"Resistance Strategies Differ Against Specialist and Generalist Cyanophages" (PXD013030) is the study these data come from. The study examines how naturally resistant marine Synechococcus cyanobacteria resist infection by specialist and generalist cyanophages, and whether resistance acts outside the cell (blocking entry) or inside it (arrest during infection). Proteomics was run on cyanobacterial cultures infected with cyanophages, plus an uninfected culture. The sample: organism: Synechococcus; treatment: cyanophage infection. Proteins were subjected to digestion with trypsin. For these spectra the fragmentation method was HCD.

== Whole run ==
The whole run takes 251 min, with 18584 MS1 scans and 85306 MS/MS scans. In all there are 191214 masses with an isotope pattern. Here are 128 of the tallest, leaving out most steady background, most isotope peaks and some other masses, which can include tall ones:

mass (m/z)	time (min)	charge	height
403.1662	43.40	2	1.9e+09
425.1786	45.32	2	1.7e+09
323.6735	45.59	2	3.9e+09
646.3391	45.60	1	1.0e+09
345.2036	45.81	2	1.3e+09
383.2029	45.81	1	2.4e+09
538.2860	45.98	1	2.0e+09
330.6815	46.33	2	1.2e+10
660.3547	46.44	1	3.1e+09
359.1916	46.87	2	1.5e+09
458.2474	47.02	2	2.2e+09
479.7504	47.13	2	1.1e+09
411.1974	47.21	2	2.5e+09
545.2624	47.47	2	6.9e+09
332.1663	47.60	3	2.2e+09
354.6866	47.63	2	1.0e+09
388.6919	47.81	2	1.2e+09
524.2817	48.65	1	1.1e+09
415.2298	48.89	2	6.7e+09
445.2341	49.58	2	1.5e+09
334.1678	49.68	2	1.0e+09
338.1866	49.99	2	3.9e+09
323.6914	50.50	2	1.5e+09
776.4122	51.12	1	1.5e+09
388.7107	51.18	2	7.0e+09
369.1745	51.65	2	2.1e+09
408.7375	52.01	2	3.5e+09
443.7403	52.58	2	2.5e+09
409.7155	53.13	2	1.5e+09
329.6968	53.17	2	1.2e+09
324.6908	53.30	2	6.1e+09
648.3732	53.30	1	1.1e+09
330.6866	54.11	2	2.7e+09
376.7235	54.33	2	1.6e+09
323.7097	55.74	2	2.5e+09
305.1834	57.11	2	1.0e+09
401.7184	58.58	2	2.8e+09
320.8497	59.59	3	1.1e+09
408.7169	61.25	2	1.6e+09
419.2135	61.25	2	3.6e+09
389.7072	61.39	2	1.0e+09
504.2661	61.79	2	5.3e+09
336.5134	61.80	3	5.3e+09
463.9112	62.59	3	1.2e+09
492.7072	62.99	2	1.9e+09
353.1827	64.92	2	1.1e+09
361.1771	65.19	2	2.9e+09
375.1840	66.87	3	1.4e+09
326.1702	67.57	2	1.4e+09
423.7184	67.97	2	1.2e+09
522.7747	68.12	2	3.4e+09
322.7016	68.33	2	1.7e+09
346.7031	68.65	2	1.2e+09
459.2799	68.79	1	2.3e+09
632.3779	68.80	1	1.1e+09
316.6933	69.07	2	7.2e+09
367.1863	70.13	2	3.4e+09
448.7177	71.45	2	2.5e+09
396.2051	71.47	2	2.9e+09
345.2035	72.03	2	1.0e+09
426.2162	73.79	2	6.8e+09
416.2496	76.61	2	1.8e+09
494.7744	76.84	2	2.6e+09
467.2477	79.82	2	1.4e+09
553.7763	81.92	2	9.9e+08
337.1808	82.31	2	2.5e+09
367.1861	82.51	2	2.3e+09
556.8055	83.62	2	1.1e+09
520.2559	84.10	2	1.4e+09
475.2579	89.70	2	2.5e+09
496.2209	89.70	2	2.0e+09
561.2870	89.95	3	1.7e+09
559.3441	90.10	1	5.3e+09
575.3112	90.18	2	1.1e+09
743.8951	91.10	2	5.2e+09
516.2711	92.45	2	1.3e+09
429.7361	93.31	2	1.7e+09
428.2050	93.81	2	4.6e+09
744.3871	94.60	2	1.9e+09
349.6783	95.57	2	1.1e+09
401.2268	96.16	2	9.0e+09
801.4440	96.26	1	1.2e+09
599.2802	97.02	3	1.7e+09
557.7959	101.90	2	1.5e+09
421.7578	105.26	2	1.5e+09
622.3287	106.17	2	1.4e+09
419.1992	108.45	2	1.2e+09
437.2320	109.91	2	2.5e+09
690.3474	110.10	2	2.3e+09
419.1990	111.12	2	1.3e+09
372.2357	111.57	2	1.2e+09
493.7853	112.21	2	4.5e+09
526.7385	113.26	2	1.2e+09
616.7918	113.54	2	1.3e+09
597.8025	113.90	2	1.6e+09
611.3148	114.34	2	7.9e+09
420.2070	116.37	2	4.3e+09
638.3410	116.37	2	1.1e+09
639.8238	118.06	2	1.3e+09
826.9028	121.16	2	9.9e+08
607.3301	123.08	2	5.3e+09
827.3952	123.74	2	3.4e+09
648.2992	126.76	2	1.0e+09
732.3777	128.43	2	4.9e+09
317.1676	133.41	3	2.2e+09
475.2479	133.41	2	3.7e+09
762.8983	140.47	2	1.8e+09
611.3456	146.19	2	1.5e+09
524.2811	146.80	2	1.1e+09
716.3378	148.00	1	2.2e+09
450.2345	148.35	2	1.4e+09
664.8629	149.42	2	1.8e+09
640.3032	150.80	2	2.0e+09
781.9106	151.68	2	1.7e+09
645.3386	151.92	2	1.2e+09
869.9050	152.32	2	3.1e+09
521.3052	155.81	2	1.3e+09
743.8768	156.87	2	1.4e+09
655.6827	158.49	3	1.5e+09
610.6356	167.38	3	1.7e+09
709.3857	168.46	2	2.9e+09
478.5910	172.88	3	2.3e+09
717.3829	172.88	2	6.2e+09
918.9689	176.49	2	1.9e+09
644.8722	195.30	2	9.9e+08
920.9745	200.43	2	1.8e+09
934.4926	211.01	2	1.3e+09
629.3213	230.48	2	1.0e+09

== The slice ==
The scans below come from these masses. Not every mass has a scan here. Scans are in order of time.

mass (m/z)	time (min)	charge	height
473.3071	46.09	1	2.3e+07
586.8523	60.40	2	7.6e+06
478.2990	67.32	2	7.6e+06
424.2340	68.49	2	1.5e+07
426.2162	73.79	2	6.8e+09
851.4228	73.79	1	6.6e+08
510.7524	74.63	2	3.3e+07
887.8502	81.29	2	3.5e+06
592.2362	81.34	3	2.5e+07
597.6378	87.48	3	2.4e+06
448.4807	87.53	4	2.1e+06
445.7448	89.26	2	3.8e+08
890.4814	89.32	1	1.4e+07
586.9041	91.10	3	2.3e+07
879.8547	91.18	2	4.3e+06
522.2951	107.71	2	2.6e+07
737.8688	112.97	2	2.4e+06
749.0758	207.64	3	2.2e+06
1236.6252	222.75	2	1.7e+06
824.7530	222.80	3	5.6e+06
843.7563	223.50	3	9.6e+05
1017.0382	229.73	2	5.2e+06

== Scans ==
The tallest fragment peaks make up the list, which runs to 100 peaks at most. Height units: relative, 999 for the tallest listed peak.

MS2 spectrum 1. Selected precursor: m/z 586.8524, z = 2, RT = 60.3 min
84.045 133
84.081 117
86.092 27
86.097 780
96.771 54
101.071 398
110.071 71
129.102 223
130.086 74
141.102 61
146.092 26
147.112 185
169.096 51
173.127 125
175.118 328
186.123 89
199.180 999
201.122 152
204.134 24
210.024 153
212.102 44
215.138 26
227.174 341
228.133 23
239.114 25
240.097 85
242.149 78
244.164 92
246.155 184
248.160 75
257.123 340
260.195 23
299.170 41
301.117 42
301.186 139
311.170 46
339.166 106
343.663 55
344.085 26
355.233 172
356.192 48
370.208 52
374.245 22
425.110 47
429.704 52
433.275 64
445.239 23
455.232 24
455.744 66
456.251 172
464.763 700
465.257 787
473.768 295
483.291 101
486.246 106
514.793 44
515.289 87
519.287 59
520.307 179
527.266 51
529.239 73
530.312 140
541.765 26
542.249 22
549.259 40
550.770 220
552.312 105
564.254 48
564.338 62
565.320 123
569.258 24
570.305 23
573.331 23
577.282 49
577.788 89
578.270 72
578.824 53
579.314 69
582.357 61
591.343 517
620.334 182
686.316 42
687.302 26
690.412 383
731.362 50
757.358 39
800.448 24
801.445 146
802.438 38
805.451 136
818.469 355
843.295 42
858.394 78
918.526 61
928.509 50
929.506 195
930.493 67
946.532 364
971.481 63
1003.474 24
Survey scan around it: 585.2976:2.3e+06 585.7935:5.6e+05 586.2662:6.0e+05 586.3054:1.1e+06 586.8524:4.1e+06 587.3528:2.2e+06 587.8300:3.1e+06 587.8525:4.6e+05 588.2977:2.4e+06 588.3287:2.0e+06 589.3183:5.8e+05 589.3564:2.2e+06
Proposed peptides:
  LIQQVASK(cam)TK (strong)
Ion assignments: y1 = 147.112 | y2 = 248.160 | y3 = 433.275 | y4 = 520.307 | y5 = 591.343 | y6 = 690.412 | y7 = 818.469 | y8 = 946.532 | y8(2+) = 473.768 | y9(2+) = 530.312 | b2 = 227.174 | b3 = 355.233 | b4 = 483.291 | b5 = 582.357 | y1-18 = 129.102 | y1-17 = 130.086 | y5-18 = 573.331 | y7-17 = 801.445 | y8-18 = 928.509 | y8-17 = 929.506 | y8-18(2+) = 464.763 | y8-17(2+) = 465.257 | a2 = 199.180 | internal QV = 228.133 | internal IQ = 242.149 | internal QQ = 257.123 | internal QVA = 299.170 | internal QQV = 356.192 | internal IQQ = 370.208 | internal ASK(cam)T = 445.239 | Imm-Q-17 = 84.045 | Imm-K-17 = 84.081 | Imm-L/I = 86.097 | Imm-Q = 101.071

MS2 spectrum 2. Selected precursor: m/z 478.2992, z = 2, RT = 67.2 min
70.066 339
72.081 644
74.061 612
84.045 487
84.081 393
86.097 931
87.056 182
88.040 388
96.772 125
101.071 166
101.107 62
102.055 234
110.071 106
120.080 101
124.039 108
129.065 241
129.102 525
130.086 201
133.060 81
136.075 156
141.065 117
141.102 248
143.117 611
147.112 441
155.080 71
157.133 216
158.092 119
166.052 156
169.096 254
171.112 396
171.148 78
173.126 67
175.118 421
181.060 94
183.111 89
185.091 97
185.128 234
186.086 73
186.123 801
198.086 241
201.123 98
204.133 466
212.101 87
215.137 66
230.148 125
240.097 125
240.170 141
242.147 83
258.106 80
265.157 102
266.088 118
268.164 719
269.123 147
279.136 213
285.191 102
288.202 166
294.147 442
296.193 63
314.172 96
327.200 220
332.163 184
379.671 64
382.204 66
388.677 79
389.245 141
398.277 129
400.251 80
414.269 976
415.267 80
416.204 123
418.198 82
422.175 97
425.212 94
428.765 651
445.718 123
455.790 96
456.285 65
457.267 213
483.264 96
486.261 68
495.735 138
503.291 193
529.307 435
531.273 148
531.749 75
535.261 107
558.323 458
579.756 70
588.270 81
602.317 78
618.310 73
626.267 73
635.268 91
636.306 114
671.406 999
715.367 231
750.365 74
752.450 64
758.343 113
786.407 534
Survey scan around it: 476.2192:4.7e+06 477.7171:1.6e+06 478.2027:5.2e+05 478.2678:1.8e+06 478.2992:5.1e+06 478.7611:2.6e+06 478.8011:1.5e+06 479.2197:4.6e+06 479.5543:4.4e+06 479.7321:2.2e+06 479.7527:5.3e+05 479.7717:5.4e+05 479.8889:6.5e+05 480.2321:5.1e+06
Proposed peptides:
  VK(cam)ITGPVGK (moderate)
  (cam)-VKITGPVGK (very weak)
Too few site-determining ions to place the modification firmly.
Ion assignments for the first candidate: y1 = 147.112 | y2 = 204.133 | y4 = 400.251 | y6 = 558.323 | y7 = 671.406 | y8(2+) = 428.765 | b2 = 285.191 | b3 = 398.277 | b6(2+) = 327.200 | y1-18 = 129.102 | y1-17 = 130.086 | y2-18 = 186.123 | b2-17 = 268.164 | Imm-P = 70.066 | Imm-V = 72.081 | Imm-T = 74.061 | Imm-K-17 = 84.081 | Imm-L/I = 86.097 | Imm-K = 101.107

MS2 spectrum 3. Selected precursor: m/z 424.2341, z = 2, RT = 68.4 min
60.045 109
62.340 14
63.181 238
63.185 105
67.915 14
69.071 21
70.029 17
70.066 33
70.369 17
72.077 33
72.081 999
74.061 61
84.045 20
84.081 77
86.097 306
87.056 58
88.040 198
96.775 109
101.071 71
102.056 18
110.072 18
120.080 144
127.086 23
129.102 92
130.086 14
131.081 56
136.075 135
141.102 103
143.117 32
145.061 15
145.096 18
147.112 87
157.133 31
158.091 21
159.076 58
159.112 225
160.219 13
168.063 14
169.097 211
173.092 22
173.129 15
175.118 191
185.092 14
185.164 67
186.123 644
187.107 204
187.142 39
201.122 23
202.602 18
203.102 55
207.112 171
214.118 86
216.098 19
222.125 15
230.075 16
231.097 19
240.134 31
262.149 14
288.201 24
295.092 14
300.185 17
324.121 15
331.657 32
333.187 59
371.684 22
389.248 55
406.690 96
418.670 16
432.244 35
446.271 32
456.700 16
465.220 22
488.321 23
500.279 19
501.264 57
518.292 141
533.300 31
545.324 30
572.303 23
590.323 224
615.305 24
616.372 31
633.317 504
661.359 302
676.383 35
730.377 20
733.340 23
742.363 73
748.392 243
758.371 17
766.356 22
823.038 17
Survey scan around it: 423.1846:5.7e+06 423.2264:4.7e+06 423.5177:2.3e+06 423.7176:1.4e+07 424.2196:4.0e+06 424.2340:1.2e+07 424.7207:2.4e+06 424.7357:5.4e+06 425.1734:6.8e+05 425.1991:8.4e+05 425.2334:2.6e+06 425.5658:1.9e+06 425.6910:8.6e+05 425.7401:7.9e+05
Proposed peptides:
  VSAGSLASR (very strong)
Ion assignments: y1 = 175.118 | y2 = 262.149 | y3 = 333.187 | y4 = 446.271 | y5 = 533.300 | y6 = 590.323 | y7 = 661.359 | y8 = 748.392 | b2 = 187.107 | y1-17 = 158.091 | y8-18 = 730.377 | b2-18 = 169.097 | b3-18 = 240.134 | a2 = 159.112 | internal SAG = 216.098 | Imm-S = 60.045 | Imm-V = 72.081 | Imm-L/I = 86.097

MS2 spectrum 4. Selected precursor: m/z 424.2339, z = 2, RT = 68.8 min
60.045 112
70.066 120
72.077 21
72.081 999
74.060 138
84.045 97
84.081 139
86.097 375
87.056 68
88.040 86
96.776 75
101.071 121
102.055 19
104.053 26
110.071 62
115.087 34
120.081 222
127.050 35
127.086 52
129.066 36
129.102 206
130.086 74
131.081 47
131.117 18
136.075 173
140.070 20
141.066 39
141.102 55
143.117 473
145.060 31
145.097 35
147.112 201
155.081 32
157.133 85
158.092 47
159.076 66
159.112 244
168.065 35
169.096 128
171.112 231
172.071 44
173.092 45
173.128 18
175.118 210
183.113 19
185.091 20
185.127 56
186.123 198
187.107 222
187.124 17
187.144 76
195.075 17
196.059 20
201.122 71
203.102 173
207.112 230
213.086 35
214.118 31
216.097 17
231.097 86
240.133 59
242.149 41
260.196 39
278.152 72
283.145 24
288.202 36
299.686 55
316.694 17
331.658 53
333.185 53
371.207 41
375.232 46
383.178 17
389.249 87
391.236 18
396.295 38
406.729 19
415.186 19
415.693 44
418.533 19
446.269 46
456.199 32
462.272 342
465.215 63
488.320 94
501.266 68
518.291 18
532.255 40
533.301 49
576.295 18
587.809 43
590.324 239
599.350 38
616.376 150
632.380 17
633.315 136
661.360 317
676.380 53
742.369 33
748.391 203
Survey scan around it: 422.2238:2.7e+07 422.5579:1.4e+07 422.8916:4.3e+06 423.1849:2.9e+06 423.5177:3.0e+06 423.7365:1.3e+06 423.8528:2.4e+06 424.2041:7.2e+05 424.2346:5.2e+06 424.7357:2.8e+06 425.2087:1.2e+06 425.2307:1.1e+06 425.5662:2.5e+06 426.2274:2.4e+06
The same precursor as scan 3 and at about the same time. Shared peaks include that scan's b2, y1, y3, y4, y5, y6, y7 and y8.
Proposed peptides:
  VSAGSLASR (very strong)
Ion assignments: y1 = 175.118 | y3 = 333.185 | y4 = 446.269 | y5 = 533.301 | y6 = 590.324 | y7 = 661.360 | y8 = 748.391 | b2 = 187.107 | y1-17 = 158.092 | b2-18 = 169.096 | b3-18 = 240.133 | a2 = 159.112 | internal SAG = 216.097 | Imm-S = 60.045 | Imm-V = 72.081 | Imm-L/I = 86.097

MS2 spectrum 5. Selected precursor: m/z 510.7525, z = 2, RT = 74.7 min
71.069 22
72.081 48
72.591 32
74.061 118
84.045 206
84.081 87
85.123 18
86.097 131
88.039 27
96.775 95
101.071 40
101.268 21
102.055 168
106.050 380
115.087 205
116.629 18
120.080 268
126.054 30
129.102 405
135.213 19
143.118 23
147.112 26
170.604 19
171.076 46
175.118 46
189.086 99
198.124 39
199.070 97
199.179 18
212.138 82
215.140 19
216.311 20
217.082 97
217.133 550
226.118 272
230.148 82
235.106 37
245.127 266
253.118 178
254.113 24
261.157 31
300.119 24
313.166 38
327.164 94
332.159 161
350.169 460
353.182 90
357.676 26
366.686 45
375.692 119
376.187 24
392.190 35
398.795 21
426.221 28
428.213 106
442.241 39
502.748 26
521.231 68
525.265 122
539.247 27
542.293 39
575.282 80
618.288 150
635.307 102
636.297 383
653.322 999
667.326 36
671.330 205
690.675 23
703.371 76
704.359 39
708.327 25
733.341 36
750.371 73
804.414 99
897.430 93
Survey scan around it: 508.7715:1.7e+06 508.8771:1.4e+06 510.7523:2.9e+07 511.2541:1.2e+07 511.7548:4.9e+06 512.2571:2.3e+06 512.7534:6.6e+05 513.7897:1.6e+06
Proposed peptides:
  ESTKPQPFS (very strong)
Ion assignments: y1 = 106.050 | y2 = 253.118 | y3 = 350.169 | y5 = 575.282 | y6 = 703.371 | y7 = 804.414 | b2 = 217.082 | b6 = 671.330 | y1-18 = 88.039 | y2-18 = 235.106 | y3-18 = 332.159 | b2-18 = 199.070 | b3-18 = 300.119 | b4-18 = 428.213 | b5-18 = 525.265 | b6-18 = 653.322 | b6-18(2+) = 327.164 | b7-18 = 750.371 | b7-18(2+) = 375.692 | b7-17(2+) = 376.187 | b8-18 = 897.430 | a1 = 102.055 | a2 = 189.086 | internal PQ-28 = 198.124 | internal TK-18 = 212.138 | internal PF-28 = 217.133 | internal PQ = 226.118 | internal TK = 230.148 | internal PF = 245.127 | Imm-T = 74.061 | Imm-E-18 = 84.045 | Imm-K-17 = 84.081 | Imm-Q = 101.071 | Imm-F = 120.080

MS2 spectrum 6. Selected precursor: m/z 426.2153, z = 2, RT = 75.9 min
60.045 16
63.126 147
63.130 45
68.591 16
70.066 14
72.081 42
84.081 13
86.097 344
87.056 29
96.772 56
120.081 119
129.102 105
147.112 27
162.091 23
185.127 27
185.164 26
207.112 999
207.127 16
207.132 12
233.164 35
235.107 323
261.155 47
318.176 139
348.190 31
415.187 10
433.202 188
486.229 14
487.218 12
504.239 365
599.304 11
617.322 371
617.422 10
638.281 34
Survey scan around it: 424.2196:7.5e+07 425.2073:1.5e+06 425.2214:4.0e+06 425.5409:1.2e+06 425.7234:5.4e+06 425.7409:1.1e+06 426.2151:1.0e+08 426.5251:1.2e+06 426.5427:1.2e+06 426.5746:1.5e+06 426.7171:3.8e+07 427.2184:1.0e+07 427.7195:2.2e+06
Proposed peptides:
  SFIADGNK (very strong)
Ion assignments: y1 = 147.112 | y2 = 261.155 | y3 = 318.176 | y4 = 433.202 | y5 = 504.239 | y6 = 617.322 | b2 = 235.107 | b3 = 348.190 | y1-18 = 129.102 | y4-18 = 415.187 | y5-18 = 486.229 | a1 = 60.045 | a2 = 207.112 | internal IA = 185.127 | Imm-K-17 = 84.081 | Imm-L/I = 86.097 | Imm-N = 87.056 | Imm-F = 120.081

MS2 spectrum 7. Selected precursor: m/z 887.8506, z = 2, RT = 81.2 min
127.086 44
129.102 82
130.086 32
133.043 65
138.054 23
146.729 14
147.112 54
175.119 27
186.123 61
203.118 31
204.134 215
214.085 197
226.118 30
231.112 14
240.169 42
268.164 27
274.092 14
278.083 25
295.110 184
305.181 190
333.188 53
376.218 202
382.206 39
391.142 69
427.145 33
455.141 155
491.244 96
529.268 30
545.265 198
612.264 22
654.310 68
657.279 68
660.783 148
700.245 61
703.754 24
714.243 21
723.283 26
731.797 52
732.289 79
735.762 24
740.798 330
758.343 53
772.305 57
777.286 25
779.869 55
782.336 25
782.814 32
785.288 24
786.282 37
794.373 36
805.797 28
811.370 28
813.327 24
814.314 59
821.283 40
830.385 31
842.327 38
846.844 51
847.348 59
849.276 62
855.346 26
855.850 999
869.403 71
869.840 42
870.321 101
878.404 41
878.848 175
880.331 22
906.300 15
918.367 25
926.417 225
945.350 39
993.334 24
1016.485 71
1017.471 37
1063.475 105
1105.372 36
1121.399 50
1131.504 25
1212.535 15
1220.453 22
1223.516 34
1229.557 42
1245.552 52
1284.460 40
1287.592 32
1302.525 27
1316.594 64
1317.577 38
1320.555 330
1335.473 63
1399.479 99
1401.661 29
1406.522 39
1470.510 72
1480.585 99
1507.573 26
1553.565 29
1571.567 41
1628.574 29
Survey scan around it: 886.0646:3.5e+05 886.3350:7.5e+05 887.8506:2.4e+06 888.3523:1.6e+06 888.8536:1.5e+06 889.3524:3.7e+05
Proposed peptides:
  FM(ox)C(cam)PC(cam)HGSQYDATGK (very strong)
Ion assignments: y1 = 147.112 | y2 = 204.134 | y3 = 305.181 | y4 = 376.218 | y5 = 491.244 | y6 = 654.310 | y8 = 869.403 | y9 = 926.417 | y10 = 1063.475 | y11 = 1223.516 | y12 = 1320.555 | y12(2+) = 660.783 | y13 = 1480.585 | y13(2+) = 740.798 | y14(2+) = 814.314 | b2 = 295.110 | b3 = 455.141 | b6 = 849.276 | b7 = 906.300 | b8 = 993.334 | b9 = 1121.399 | b10 = 1284.460 | b11 = 1399.479 | b11(2+) = 700.245 | b12 = 1470.510 | b12(2+) = 735.762 | b13 = 1571.567 | b13(2+) = 786.282 | b14 = 1628.574 | y1-18 = 129.102 | y1-17 = 130.086 | y2-18 = 186.123 | y13-18(2+) = 731.797 | y13-17(2+) = 732.289 | b2-64 = 231.112 | b3-64 = 391.142 | b6-64 = 785.288 | b10-64 = 1220.453 | b12-64 = 1406.522 | b13-64 = 1507.573 | b13-18 = 1553.565 | b13-18(2+) = 777.286 | b14-18(2+) = 805.797 | a3 = 427.145 | a6 = 821.283 | prec-64(2+) = 855.850 | prec-18(2+) = 878.848 | Imm-C(cam) = 133.043

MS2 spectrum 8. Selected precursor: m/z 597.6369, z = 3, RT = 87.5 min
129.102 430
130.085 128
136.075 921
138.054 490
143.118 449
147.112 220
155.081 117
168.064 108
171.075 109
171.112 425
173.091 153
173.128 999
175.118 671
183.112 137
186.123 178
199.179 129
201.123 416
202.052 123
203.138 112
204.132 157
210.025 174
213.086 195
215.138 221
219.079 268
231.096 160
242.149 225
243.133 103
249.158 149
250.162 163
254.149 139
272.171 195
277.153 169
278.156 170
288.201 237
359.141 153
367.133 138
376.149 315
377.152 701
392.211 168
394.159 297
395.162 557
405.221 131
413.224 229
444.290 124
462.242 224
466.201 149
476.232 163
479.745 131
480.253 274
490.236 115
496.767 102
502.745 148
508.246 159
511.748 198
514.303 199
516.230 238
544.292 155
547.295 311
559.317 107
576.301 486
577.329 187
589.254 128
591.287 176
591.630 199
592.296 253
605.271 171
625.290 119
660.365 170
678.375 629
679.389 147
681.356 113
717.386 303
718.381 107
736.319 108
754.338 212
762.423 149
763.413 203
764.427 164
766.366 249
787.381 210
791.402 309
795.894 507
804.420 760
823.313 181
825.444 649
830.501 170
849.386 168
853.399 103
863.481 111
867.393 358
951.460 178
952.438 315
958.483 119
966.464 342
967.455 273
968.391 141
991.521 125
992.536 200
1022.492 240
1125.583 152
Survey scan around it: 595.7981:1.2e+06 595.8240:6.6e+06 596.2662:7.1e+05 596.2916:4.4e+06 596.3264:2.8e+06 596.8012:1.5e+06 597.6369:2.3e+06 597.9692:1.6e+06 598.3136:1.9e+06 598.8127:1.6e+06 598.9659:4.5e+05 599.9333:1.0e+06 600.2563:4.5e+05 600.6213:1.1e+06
Proposed peptides:
  TVDNHVSNVFTK(cam)TGSK (strong)
Ion assignments: y1 = 147.112 | y4 = 392.211 | y5 = 577.329 | y6 = 678.375 | y7 = 825.444 | y7(2+) = 413.224 | y10 = 1125.583 | y12(2+) = 681.356 | y14(2+) = 795.894 | b2 = 201.123 | b8 = 867.393 | b9 = 966.464 | y1-18 = 129.102 | y1-17 = 130.085 | y5-18 = 559.317 | y6-18 = 660.365 | y14-17(2+) = 787.381 | b2-18 = 183.112 | b7-17 = 736.319 | b8-18 = 849.386 | a2 = 173.128 | prec-18(3+) = 591.630 | internal DNH = 367.133 | internal VDNH = 466.201

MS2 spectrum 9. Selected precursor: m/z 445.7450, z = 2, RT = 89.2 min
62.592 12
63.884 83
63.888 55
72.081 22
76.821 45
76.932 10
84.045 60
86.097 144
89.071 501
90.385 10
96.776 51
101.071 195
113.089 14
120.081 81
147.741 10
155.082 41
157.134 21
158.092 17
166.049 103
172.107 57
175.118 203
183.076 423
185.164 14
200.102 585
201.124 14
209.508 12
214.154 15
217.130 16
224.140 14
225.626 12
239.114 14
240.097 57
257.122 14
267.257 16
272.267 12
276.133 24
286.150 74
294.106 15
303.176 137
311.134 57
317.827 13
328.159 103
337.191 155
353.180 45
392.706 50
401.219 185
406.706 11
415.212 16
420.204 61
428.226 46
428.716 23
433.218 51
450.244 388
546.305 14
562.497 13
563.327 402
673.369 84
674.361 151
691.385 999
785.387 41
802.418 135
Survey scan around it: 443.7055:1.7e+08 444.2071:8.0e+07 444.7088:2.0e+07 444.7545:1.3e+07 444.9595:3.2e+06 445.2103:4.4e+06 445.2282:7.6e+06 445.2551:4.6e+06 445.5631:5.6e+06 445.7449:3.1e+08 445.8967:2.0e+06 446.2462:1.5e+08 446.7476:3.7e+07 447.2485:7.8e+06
Proposed peptides:
  AQQLFQR (very strong)
Ion assignments: y1 = 175.118 | y2 = 303.176 | y3 = 450.244 | y4 = 563.327 | y5 = 691.385 | b2 = 200.102 | b3 = 328.159 | y1-17 = 158.092 | y2-17 = 286.150 | y3-17 = 433.218 | y4-17 = 546.305 | y5-17 = 674.361 | y6-17 = 802.418 | b2-17 = 183.076 | b3-17 = 311.134 | a2 = 172.107 | internal QQ = 257.122 | internal FQ = 276.133 | Imm-Q-17 = 84.045 | Imm-L/I = 86.097 | Imm-Q = 101.071 | Imm-F = 120.081

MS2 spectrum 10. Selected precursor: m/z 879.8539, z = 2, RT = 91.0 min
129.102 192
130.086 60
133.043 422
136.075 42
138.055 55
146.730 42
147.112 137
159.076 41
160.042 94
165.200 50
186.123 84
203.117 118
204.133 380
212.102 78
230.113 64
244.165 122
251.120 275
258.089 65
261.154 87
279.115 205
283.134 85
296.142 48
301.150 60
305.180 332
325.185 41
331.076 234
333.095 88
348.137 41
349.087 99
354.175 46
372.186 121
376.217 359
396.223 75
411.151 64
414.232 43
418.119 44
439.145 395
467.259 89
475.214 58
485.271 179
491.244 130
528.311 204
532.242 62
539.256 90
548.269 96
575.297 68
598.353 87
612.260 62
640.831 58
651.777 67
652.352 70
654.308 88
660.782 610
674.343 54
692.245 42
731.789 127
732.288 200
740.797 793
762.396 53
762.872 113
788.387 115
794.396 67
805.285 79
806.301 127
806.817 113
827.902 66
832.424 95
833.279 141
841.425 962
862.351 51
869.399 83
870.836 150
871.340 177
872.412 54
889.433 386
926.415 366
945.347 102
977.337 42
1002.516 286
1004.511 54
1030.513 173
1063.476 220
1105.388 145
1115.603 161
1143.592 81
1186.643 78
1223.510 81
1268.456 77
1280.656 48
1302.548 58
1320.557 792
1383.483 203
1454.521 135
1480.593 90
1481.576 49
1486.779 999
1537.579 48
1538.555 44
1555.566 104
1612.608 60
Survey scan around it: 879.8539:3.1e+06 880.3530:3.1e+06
Compared with scan 7, the neutral mass is about 15.99 Da lighter. Recurring here: that scan's y8, y9, y10, y11, y12, y12(2+), y13 and y13(2+). Shifted by that mass: that scan's b2 to 279.115, b3 to 439.145, b6 to 833.279, b8 to 977.337, b9 to 1105.388.
Proposed peptides:
  FMC(cam)PC(cam)HGSQYDATGK (very strong)
Ion assignments: y1 = 147.112 | y2 = 204.133 | y3 = 305.180 | y4 = 376.217 | y5 = 491.244 | y6 = 654.308 | y8 = 869.399 | y9 = 926.415 | y10 = 1063.476 | y10(2+) = 532.242 | y11 = 1223.510 | y11(2+) = 612.260 | y12 = 1320.557 | y12(2+) = 660.782 | y13 = 1480.593 | y13(2+) = 740.797 | b2 = 279.115 | b3 = 439.145 | b6 = 833.279 | b8 = 977.337 | b9 = 1105.388 | b10 = 1268.456 | b11 = 1383.483 | b11(2+) = 692.245 | b12 = 1454.521 | b13 = 1555.566 | y1-18 = 129.102 | y1-17 = 130.086 | y2-18 = 186.123 | y12-18 = 1302.548 | y12-18(2+) = 651.777 | y13-18(2+) = 731.789 | y13-17(2+) = 732.288 | b13-17 = 1538.555 | a2 = 251.120 | a3 = 411.151 | a6 = 805.285 | prec-17(2+) = 871.340 | internal TG = 159.076 | internal ATG-18 = 212.102 | internal ATG = 230.113 | internal C(cam)P = 258.089 | internal C(cam)PC(cam) = 418.119 | Imm-C(cam) = 133.043 | Imm-Y = 136.075

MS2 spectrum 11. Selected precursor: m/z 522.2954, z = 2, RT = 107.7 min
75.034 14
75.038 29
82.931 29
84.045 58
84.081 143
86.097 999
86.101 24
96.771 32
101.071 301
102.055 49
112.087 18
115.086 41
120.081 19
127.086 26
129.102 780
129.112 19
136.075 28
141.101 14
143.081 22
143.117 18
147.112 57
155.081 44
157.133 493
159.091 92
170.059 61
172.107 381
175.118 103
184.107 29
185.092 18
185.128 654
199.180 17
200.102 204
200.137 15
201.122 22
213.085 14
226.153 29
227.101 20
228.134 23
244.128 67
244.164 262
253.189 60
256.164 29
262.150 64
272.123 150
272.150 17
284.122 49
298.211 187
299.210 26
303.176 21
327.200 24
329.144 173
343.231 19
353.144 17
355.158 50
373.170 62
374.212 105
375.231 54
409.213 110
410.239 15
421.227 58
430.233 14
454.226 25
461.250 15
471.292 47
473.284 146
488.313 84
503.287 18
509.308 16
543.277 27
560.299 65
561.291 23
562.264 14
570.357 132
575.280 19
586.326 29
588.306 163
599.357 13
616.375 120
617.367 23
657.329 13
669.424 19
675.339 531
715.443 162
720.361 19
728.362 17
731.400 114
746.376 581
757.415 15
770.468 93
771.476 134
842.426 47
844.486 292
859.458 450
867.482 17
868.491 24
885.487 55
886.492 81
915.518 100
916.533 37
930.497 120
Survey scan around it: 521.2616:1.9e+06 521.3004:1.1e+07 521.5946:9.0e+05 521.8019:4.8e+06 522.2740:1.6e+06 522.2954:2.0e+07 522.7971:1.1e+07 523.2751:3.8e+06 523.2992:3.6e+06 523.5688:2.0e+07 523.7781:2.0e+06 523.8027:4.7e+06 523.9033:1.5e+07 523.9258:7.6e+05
Proposed peptides:
  LALASDVAQR (very strong)
Ion assignments: y1 = 175.118 | y2 = 303.176 | y3 = 374.212 | y4 = 473.284 | y5 = 588.306 | y6 = 675.339 | y7 = 746.376 | y8 = 859.458 | y8(2+) = 430.233 | y9 = 930.497 | b2 = 185.128 | b3 = 298.211 | y6-18 = 657.329 | y7-18 = 728.362 | y8-17 = 842.426 | y8-18(2+) = 421.227 | a2 = 157.133 | internal AQ-28 = 172.107 | internal AQ = 200.102 | internal ALA = 256.164 | internal ASDV = 373.170 | Imm-Q-17 = 84.045 | Imm-L/I = 86.097 | Imm-Q = 101.071 | Imm-R-17 = 112.087 | Imm-R = 129.112

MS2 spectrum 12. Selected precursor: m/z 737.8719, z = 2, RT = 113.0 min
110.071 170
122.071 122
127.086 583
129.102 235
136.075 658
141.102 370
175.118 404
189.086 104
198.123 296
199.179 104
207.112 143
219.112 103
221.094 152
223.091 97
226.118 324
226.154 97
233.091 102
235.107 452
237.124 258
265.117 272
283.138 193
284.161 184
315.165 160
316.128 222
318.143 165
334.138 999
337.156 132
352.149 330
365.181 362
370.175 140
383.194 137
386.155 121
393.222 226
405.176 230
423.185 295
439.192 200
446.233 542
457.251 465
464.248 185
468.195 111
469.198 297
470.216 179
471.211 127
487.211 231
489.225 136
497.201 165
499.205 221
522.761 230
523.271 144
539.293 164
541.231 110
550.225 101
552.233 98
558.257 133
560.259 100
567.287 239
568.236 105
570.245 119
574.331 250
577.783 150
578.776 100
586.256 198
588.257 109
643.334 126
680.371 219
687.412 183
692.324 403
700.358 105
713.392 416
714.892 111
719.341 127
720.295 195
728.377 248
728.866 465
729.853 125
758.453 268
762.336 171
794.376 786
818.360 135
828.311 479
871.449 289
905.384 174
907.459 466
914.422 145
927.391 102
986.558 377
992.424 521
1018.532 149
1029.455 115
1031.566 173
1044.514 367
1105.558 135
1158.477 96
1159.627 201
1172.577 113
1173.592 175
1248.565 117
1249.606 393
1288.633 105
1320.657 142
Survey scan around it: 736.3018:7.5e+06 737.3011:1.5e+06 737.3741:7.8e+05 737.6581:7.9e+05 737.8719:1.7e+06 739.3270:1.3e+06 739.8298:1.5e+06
Proposed peptides:
  STIQHLGTQDFAR isolated at M+1 (very strong)
Ion assignments: y1 = 175.118 | y3 = 393.222 | y7 = 794.376 | y8 = 907.459 | y9 = 1044.514 | y9(2+) = 522.761 | y10 = 1172.577 | y11(2+) = 643.334 | b2 = 189.086 | b5 = 567.287 | b6 = 680.371 | y6-18 = 719.341 | y10-18(2+) = 577.783 | b3-18 = 284.161 | a5 = 539.293 | prec-17(2+) = 728.866 | internal DFA = 334.138 | Imm-H = 110.071

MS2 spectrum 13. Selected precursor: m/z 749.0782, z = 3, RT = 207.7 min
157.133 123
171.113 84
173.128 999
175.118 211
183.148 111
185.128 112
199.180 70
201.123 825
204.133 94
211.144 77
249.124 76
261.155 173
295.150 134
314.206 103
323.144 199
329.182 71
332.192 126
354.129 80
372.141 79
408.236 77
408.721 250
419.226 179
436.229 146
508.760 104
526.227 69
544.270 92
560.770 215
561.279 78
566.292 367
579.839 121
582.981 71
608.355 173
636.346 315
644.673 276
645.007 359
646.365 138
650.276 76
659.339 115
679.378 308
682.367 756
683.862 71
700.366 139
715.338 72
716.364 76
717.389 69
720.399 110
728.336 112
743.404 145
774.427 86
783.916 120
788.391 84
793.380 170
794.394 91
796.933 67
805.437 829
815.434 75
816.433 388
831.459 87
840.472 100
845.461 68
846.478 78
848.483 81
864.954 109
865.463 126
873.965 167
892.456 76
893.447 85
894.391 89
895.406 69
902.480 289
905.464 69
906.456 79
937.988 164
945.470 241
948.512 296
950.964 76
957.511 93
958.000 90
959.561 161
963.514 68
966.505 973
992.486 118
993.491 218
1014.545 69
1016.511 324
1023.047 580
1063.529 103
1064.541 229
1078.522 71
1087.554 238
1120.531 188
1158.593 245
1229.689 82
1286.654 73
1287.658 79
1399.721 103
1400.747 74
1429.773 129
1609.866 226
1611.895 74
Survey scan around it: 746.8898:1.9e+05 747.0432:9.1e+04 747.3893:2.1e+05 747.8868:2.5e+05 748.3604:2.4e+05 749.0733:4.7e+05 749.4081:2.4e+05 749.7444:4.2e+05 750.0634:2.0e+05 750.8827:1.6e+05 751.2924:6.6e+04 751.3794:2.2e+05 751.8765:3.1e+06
Proposed peptides:
  SLIGAGHPILQAAAEHLFSAGGK (strong)
Ion assignments: y2 = 204.133 | y3 = 261.155 | y4 = 332.192 | y5 = 419.226 | y6 = 566.292 | y7 = 679.378 | y8 = 816.433 | y8(2+) = 408.721 | y9 = 945.470 | y10 = 1016.511 | y10(2+) = 508.760 | y11 = 1087.554 | y11(2+) = 544.270 | y12 = 1158.593 | y13 = 1286.654 | y14 = 1399.721 | y14(2+) = 700.366 | y16 = 1609.866 | y16(2+) = 805.437 | y17(2+) = 873.965 | y18(2+) = 902.480 | y19(2+) = 937.988 | y20(2+) = 966.505 | y20(3+) = 644.673 | y21(2+) = 1023.047 | y21(3+) = 682.367 | b2 = 201.123 | b3 = 314.206 | b7 = 636.346 | b9 = 846.478 | b10 = 959.561 | b12(2+) = 579.839 | b13 = 1229.689 | b15 = 1429.773 | b16(2+) = 783.916 | b17(2+) = 840.472 | b19(2+) = 957.511 | y16-17(2+) = 796.933 | y17-18(2+) = 864.954 | y17-17(2+) = 865.463 | y20-17(2+) = 958.000 | y21-17(2+) = 1014.545 | b17-18(2+) = 831.459 | b19-18(2+) = 948.512 | a2 = 173.128 | prec-17(3+) = 743.404 | internal IG = 171.113 | internal PI-28 = 183.148 | internal PI = 211.144 | internal GAGH = 323.144 | y20(3+) M+1 = 645.007 | y13 M+1 = 1287.658

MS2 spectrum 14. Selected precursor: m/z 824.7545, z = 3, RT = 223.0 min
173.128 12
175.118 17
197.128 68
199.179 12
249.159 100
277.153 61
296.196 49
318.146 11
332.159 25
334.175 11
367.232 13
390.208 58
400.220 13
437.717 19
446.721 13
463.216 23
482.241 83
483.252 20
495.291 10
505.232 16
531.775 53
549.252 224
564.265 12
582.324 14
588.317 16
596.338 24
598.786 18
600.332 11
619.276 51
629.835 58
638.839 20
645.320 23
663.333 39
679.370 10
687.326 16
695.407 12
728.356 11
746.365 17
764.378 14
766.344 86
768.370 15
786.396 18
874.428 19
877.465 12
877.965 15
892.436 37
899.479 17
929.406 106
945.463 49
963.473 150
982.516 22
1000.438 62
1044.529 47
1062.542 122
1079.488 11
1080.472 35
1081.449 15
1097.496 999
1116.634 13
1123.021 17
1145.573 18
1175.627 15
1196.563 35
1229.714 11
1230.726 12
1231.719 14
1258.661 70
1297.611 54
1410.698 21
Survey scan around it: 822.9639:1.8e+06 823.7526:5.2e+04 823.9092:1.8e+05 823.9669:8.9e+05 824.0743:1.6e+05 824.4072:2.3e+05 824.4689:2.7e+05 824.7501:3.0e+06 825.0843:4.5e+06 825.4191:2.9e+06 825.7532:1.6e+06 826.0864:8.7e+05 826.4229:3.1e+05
Proposed peptides:
  YLGETVTQAVITVPAYFNDSQR (strong)
Ion assignments: y1 = 175.118 | y3 = 390.208 | y4 = 505.232 | y5 = 619.276 | y6 = 766.344 | y7 = 929.406 | y8 = 1000.438 | y9 = 1097.496 | y9(2+) = 549.252 | y10 = 1196.563 | y10(2+) = 598.786 | y11 = 1297.611 | y12 = 1410.698 | b2 = 277.153 | b3 = 334.175 | b4 = 463.216 | b5 = 564.265 | b6 = 663.333 | b7 = 764.378 | b8 = 892.436 | b9 = 963.473 | b10 = 1062.542 | b11 = 1175.627 | y9-18 = 1079.488 | y9-17 = 1080.472 | b6-18 = 645.320 | b7-18 = 746.365 | b8-18 = 874.428 | b9-18 = 945.463 | b10-18 = 1044.529 | b12-18 = 1258.661 | a2 = 249.159 | internal VP = 197.128 | internal PAY = 332.159 | internal VTQA = 400.220

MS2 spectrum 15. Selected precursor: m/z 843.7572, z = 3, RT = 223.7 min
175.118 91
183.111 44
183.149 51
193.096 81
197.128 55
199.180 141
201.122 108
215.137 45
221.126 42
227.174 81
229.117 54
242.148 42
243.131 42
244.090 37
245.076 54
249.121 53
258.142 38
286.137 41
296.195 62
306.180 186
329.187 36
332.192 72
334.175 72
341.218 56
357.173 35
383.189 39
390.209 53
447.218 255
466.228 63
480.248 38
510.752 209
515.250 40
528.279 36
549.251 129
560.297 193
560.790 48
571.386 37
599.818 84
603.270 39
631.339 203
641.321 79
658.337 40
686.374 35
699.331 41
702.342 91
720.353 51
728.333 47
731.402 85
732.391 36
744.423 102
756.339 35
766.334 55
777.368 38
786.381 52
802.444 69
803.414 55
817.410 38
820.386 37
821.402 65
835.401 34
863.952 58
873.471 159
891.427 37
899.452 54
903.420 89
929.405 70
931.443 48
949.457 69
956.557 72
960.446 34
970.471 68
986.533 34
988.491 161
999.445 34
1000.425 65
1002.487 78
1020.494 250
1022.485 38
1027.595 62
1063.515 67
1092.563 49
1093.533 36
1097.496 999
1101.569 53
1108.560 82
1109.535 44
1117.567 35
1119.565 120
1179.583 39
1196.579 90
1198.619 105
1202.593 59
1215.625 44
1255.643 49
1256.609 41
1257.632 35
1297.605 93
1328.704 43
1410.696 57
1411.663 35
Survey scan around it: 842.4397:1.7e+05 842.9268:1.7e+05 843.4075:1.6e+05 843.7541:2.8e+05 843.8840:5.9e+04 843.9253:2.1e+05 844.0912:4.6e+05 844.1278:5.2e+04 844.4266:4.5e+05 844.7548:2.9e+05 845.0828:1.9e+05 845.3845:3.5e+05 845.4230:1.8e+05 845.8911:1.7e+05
Compared with scan 14, this peptide measures about 57.01 Da heavier. The peaks in common include scan 14's y1, y3, y7, y9, y9(2+), y11 and y12. Moved by the same mass: that scan's b6 to 720.353, b7 to 821.402, b8 to 949.457, b9 to 1020.494, b10 to 1119.565.
Proposed peptides:
  (cam)-YLGETVTQAVITVPAYFNDSQR (weak)
  YLGE(cam)TVTQAVITVPAYFNDSQR (very weak)
Too few site-determining ions to place the modification firmly.
Ion assignments for the first candidate: y1 = 175.118 | y3 = 390.209 | y7 = 929.405 | y9 = 1097.496 | y9(2+) = 549.251 | y11 = 1297.605 | y12 = 1410.696 | b2 = 334.175 | b6 = 720.353 | b7 = 821.402 | b8 = 949.457 | b9 = 1020.494 | b10 = 1119.565 | b5-18 = 603.270 | b6-18 = 702.342 | b8-18 = 931.443 | b9-18 = 1002.487 | b11-17 = 1215.625 | a1 = 193.096 | a2 = 306.180

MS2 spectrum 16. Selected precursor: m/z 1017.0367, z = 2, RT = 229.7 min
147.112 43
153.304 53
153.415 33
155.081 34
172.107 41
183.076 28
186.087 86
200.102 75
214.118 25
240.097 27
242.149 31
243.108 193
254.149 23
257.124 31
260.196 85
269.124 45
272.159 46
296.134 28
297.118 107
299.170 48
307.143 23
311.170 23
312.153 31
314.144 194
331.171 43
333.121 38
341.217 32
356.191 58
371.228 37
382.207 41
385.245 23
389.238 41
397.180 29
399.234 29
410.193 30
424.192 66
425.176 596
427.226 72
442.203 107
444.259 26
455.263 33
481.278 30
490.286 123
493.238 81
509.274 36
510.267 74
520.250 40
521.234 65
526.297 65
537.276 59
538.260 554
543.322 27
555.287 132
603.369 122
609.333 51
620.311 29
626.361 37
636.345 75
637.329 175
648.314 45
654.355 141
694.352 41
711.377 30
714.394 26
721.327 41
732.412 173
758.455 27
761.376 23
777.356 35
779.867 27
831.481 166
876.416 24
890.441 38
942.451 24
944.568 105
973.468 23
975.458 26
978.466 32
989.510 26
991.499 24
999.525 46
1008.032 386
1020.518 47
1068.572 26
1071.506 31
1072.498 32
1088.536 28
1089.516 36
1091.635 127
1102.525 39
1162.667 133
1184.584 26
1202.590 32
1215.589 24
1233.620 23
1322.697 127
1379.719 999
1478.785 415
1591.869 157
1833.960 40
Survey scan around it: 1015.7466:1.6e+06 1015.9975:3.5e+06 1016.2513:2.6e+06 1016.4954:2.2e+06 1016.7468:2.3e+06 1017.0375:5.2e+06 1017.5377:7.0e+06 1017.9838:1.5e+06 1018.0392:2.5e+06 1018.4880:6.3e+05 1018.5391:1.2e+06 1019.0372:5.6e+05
Proposed peptides:
  QAGGQLVGC(cam)AFIVELTELK (very strong)
Ion assignments: y1 = 147.112 | y2 = 260.196 | y3 = 389.238 | y4 = 490.286 | y5 = 603.369 | y6 = 732.412 | y7 = 831.481 | y8 = 944.568 | y9 = 1091.635 | y10 = 1162.667 | y11 = 1322.697 | y12 = 1379.719 | y13 = 1478.785 | y14 = 1591.869 | y17 = 1833.960 | b2 = 200.102 | b3 = 257.124 | b4 = 314.144 | b5 = 442.203 | b6 = 555.287 | b7 = 654.355 | b8 = 711.377 | b10 = 942.451 | b11 = 1089.516 | b12 = 1202.590 | y3-18 = 371.228 | y6-18 = 714.394 | b2-17 = 183.076 | b3-17 = 240.097 | b4-18 = 296.134 | b4-17 = 297.118 | b5-18 = 424.192 | b5-17 = 425.176 | b6-18 = 537.276 | b6-17 = 538.260 | b7-18 = 636.345 | b7-17 = 637.329 | b8-17 = 694.352 | b11-18 = 1071.506 | b12-18 = 1184.584 | a2 = 172.107 | a7 = 626.361 | prec-18(2+) = 1008.032 | internal GQ = 186.087 | internal QL = 242.149 | internal GGQ = 243.108 | internal GQL = 299.170 | internal QLV = 341.217 | internal GGQL = 356.191

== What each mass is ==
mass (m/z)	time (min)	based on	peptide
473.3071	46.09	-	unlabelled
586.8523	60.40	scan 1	LIQQVASK(cam)TK
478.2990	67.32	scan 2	VK(cam)ITGPVGK (uncertain)
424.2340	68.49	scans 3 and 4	VSAGSLASR
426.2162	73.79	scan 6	SFIADGNK
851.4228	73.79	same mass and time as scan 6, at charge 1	SFIADGNK
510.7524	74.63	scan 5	ESTKPQPFS
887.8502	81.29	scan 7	FM(ox)C(cam)PC(cam)HGSQYDATGK
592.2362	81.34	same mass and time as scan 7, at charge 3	FM(ox)C(cam)PC(cam)HGSQYDATGK
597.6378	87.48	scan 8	TVDNHVSNVFTK(cam)TGSK
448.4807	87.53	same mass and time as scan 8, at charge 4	TVDNHVSNVFTK(cam)TGSK
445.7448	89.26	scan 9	AQQLFQR
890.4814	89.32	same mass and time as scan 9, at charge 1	AQQLFQR
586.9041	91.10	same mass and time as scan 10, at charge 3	FMC(cam)PC(cam)HGSQYDATGK
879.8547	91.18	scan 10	FMC(cam)PC(cam)HGSQYDATGK
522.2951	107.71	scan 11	LALASDVAQR
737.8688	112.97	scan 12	STIQHLGTQDFAR isolated at M+1
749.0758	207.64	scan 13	SLIGAGHPILQAAAEHLFSAGGK
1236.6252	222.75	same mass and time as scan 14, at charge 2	YLGETVTQAVITVPAYFNDSQR
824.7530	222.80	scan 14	YLGETVTQAVITVPAYFNDSQR
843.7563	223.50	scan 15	(cam)-YLGETVTQAVITVPAYFNDSQR (uncertain)
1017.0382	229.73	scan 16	QAGGQLVGC(cam)AFIVELTELK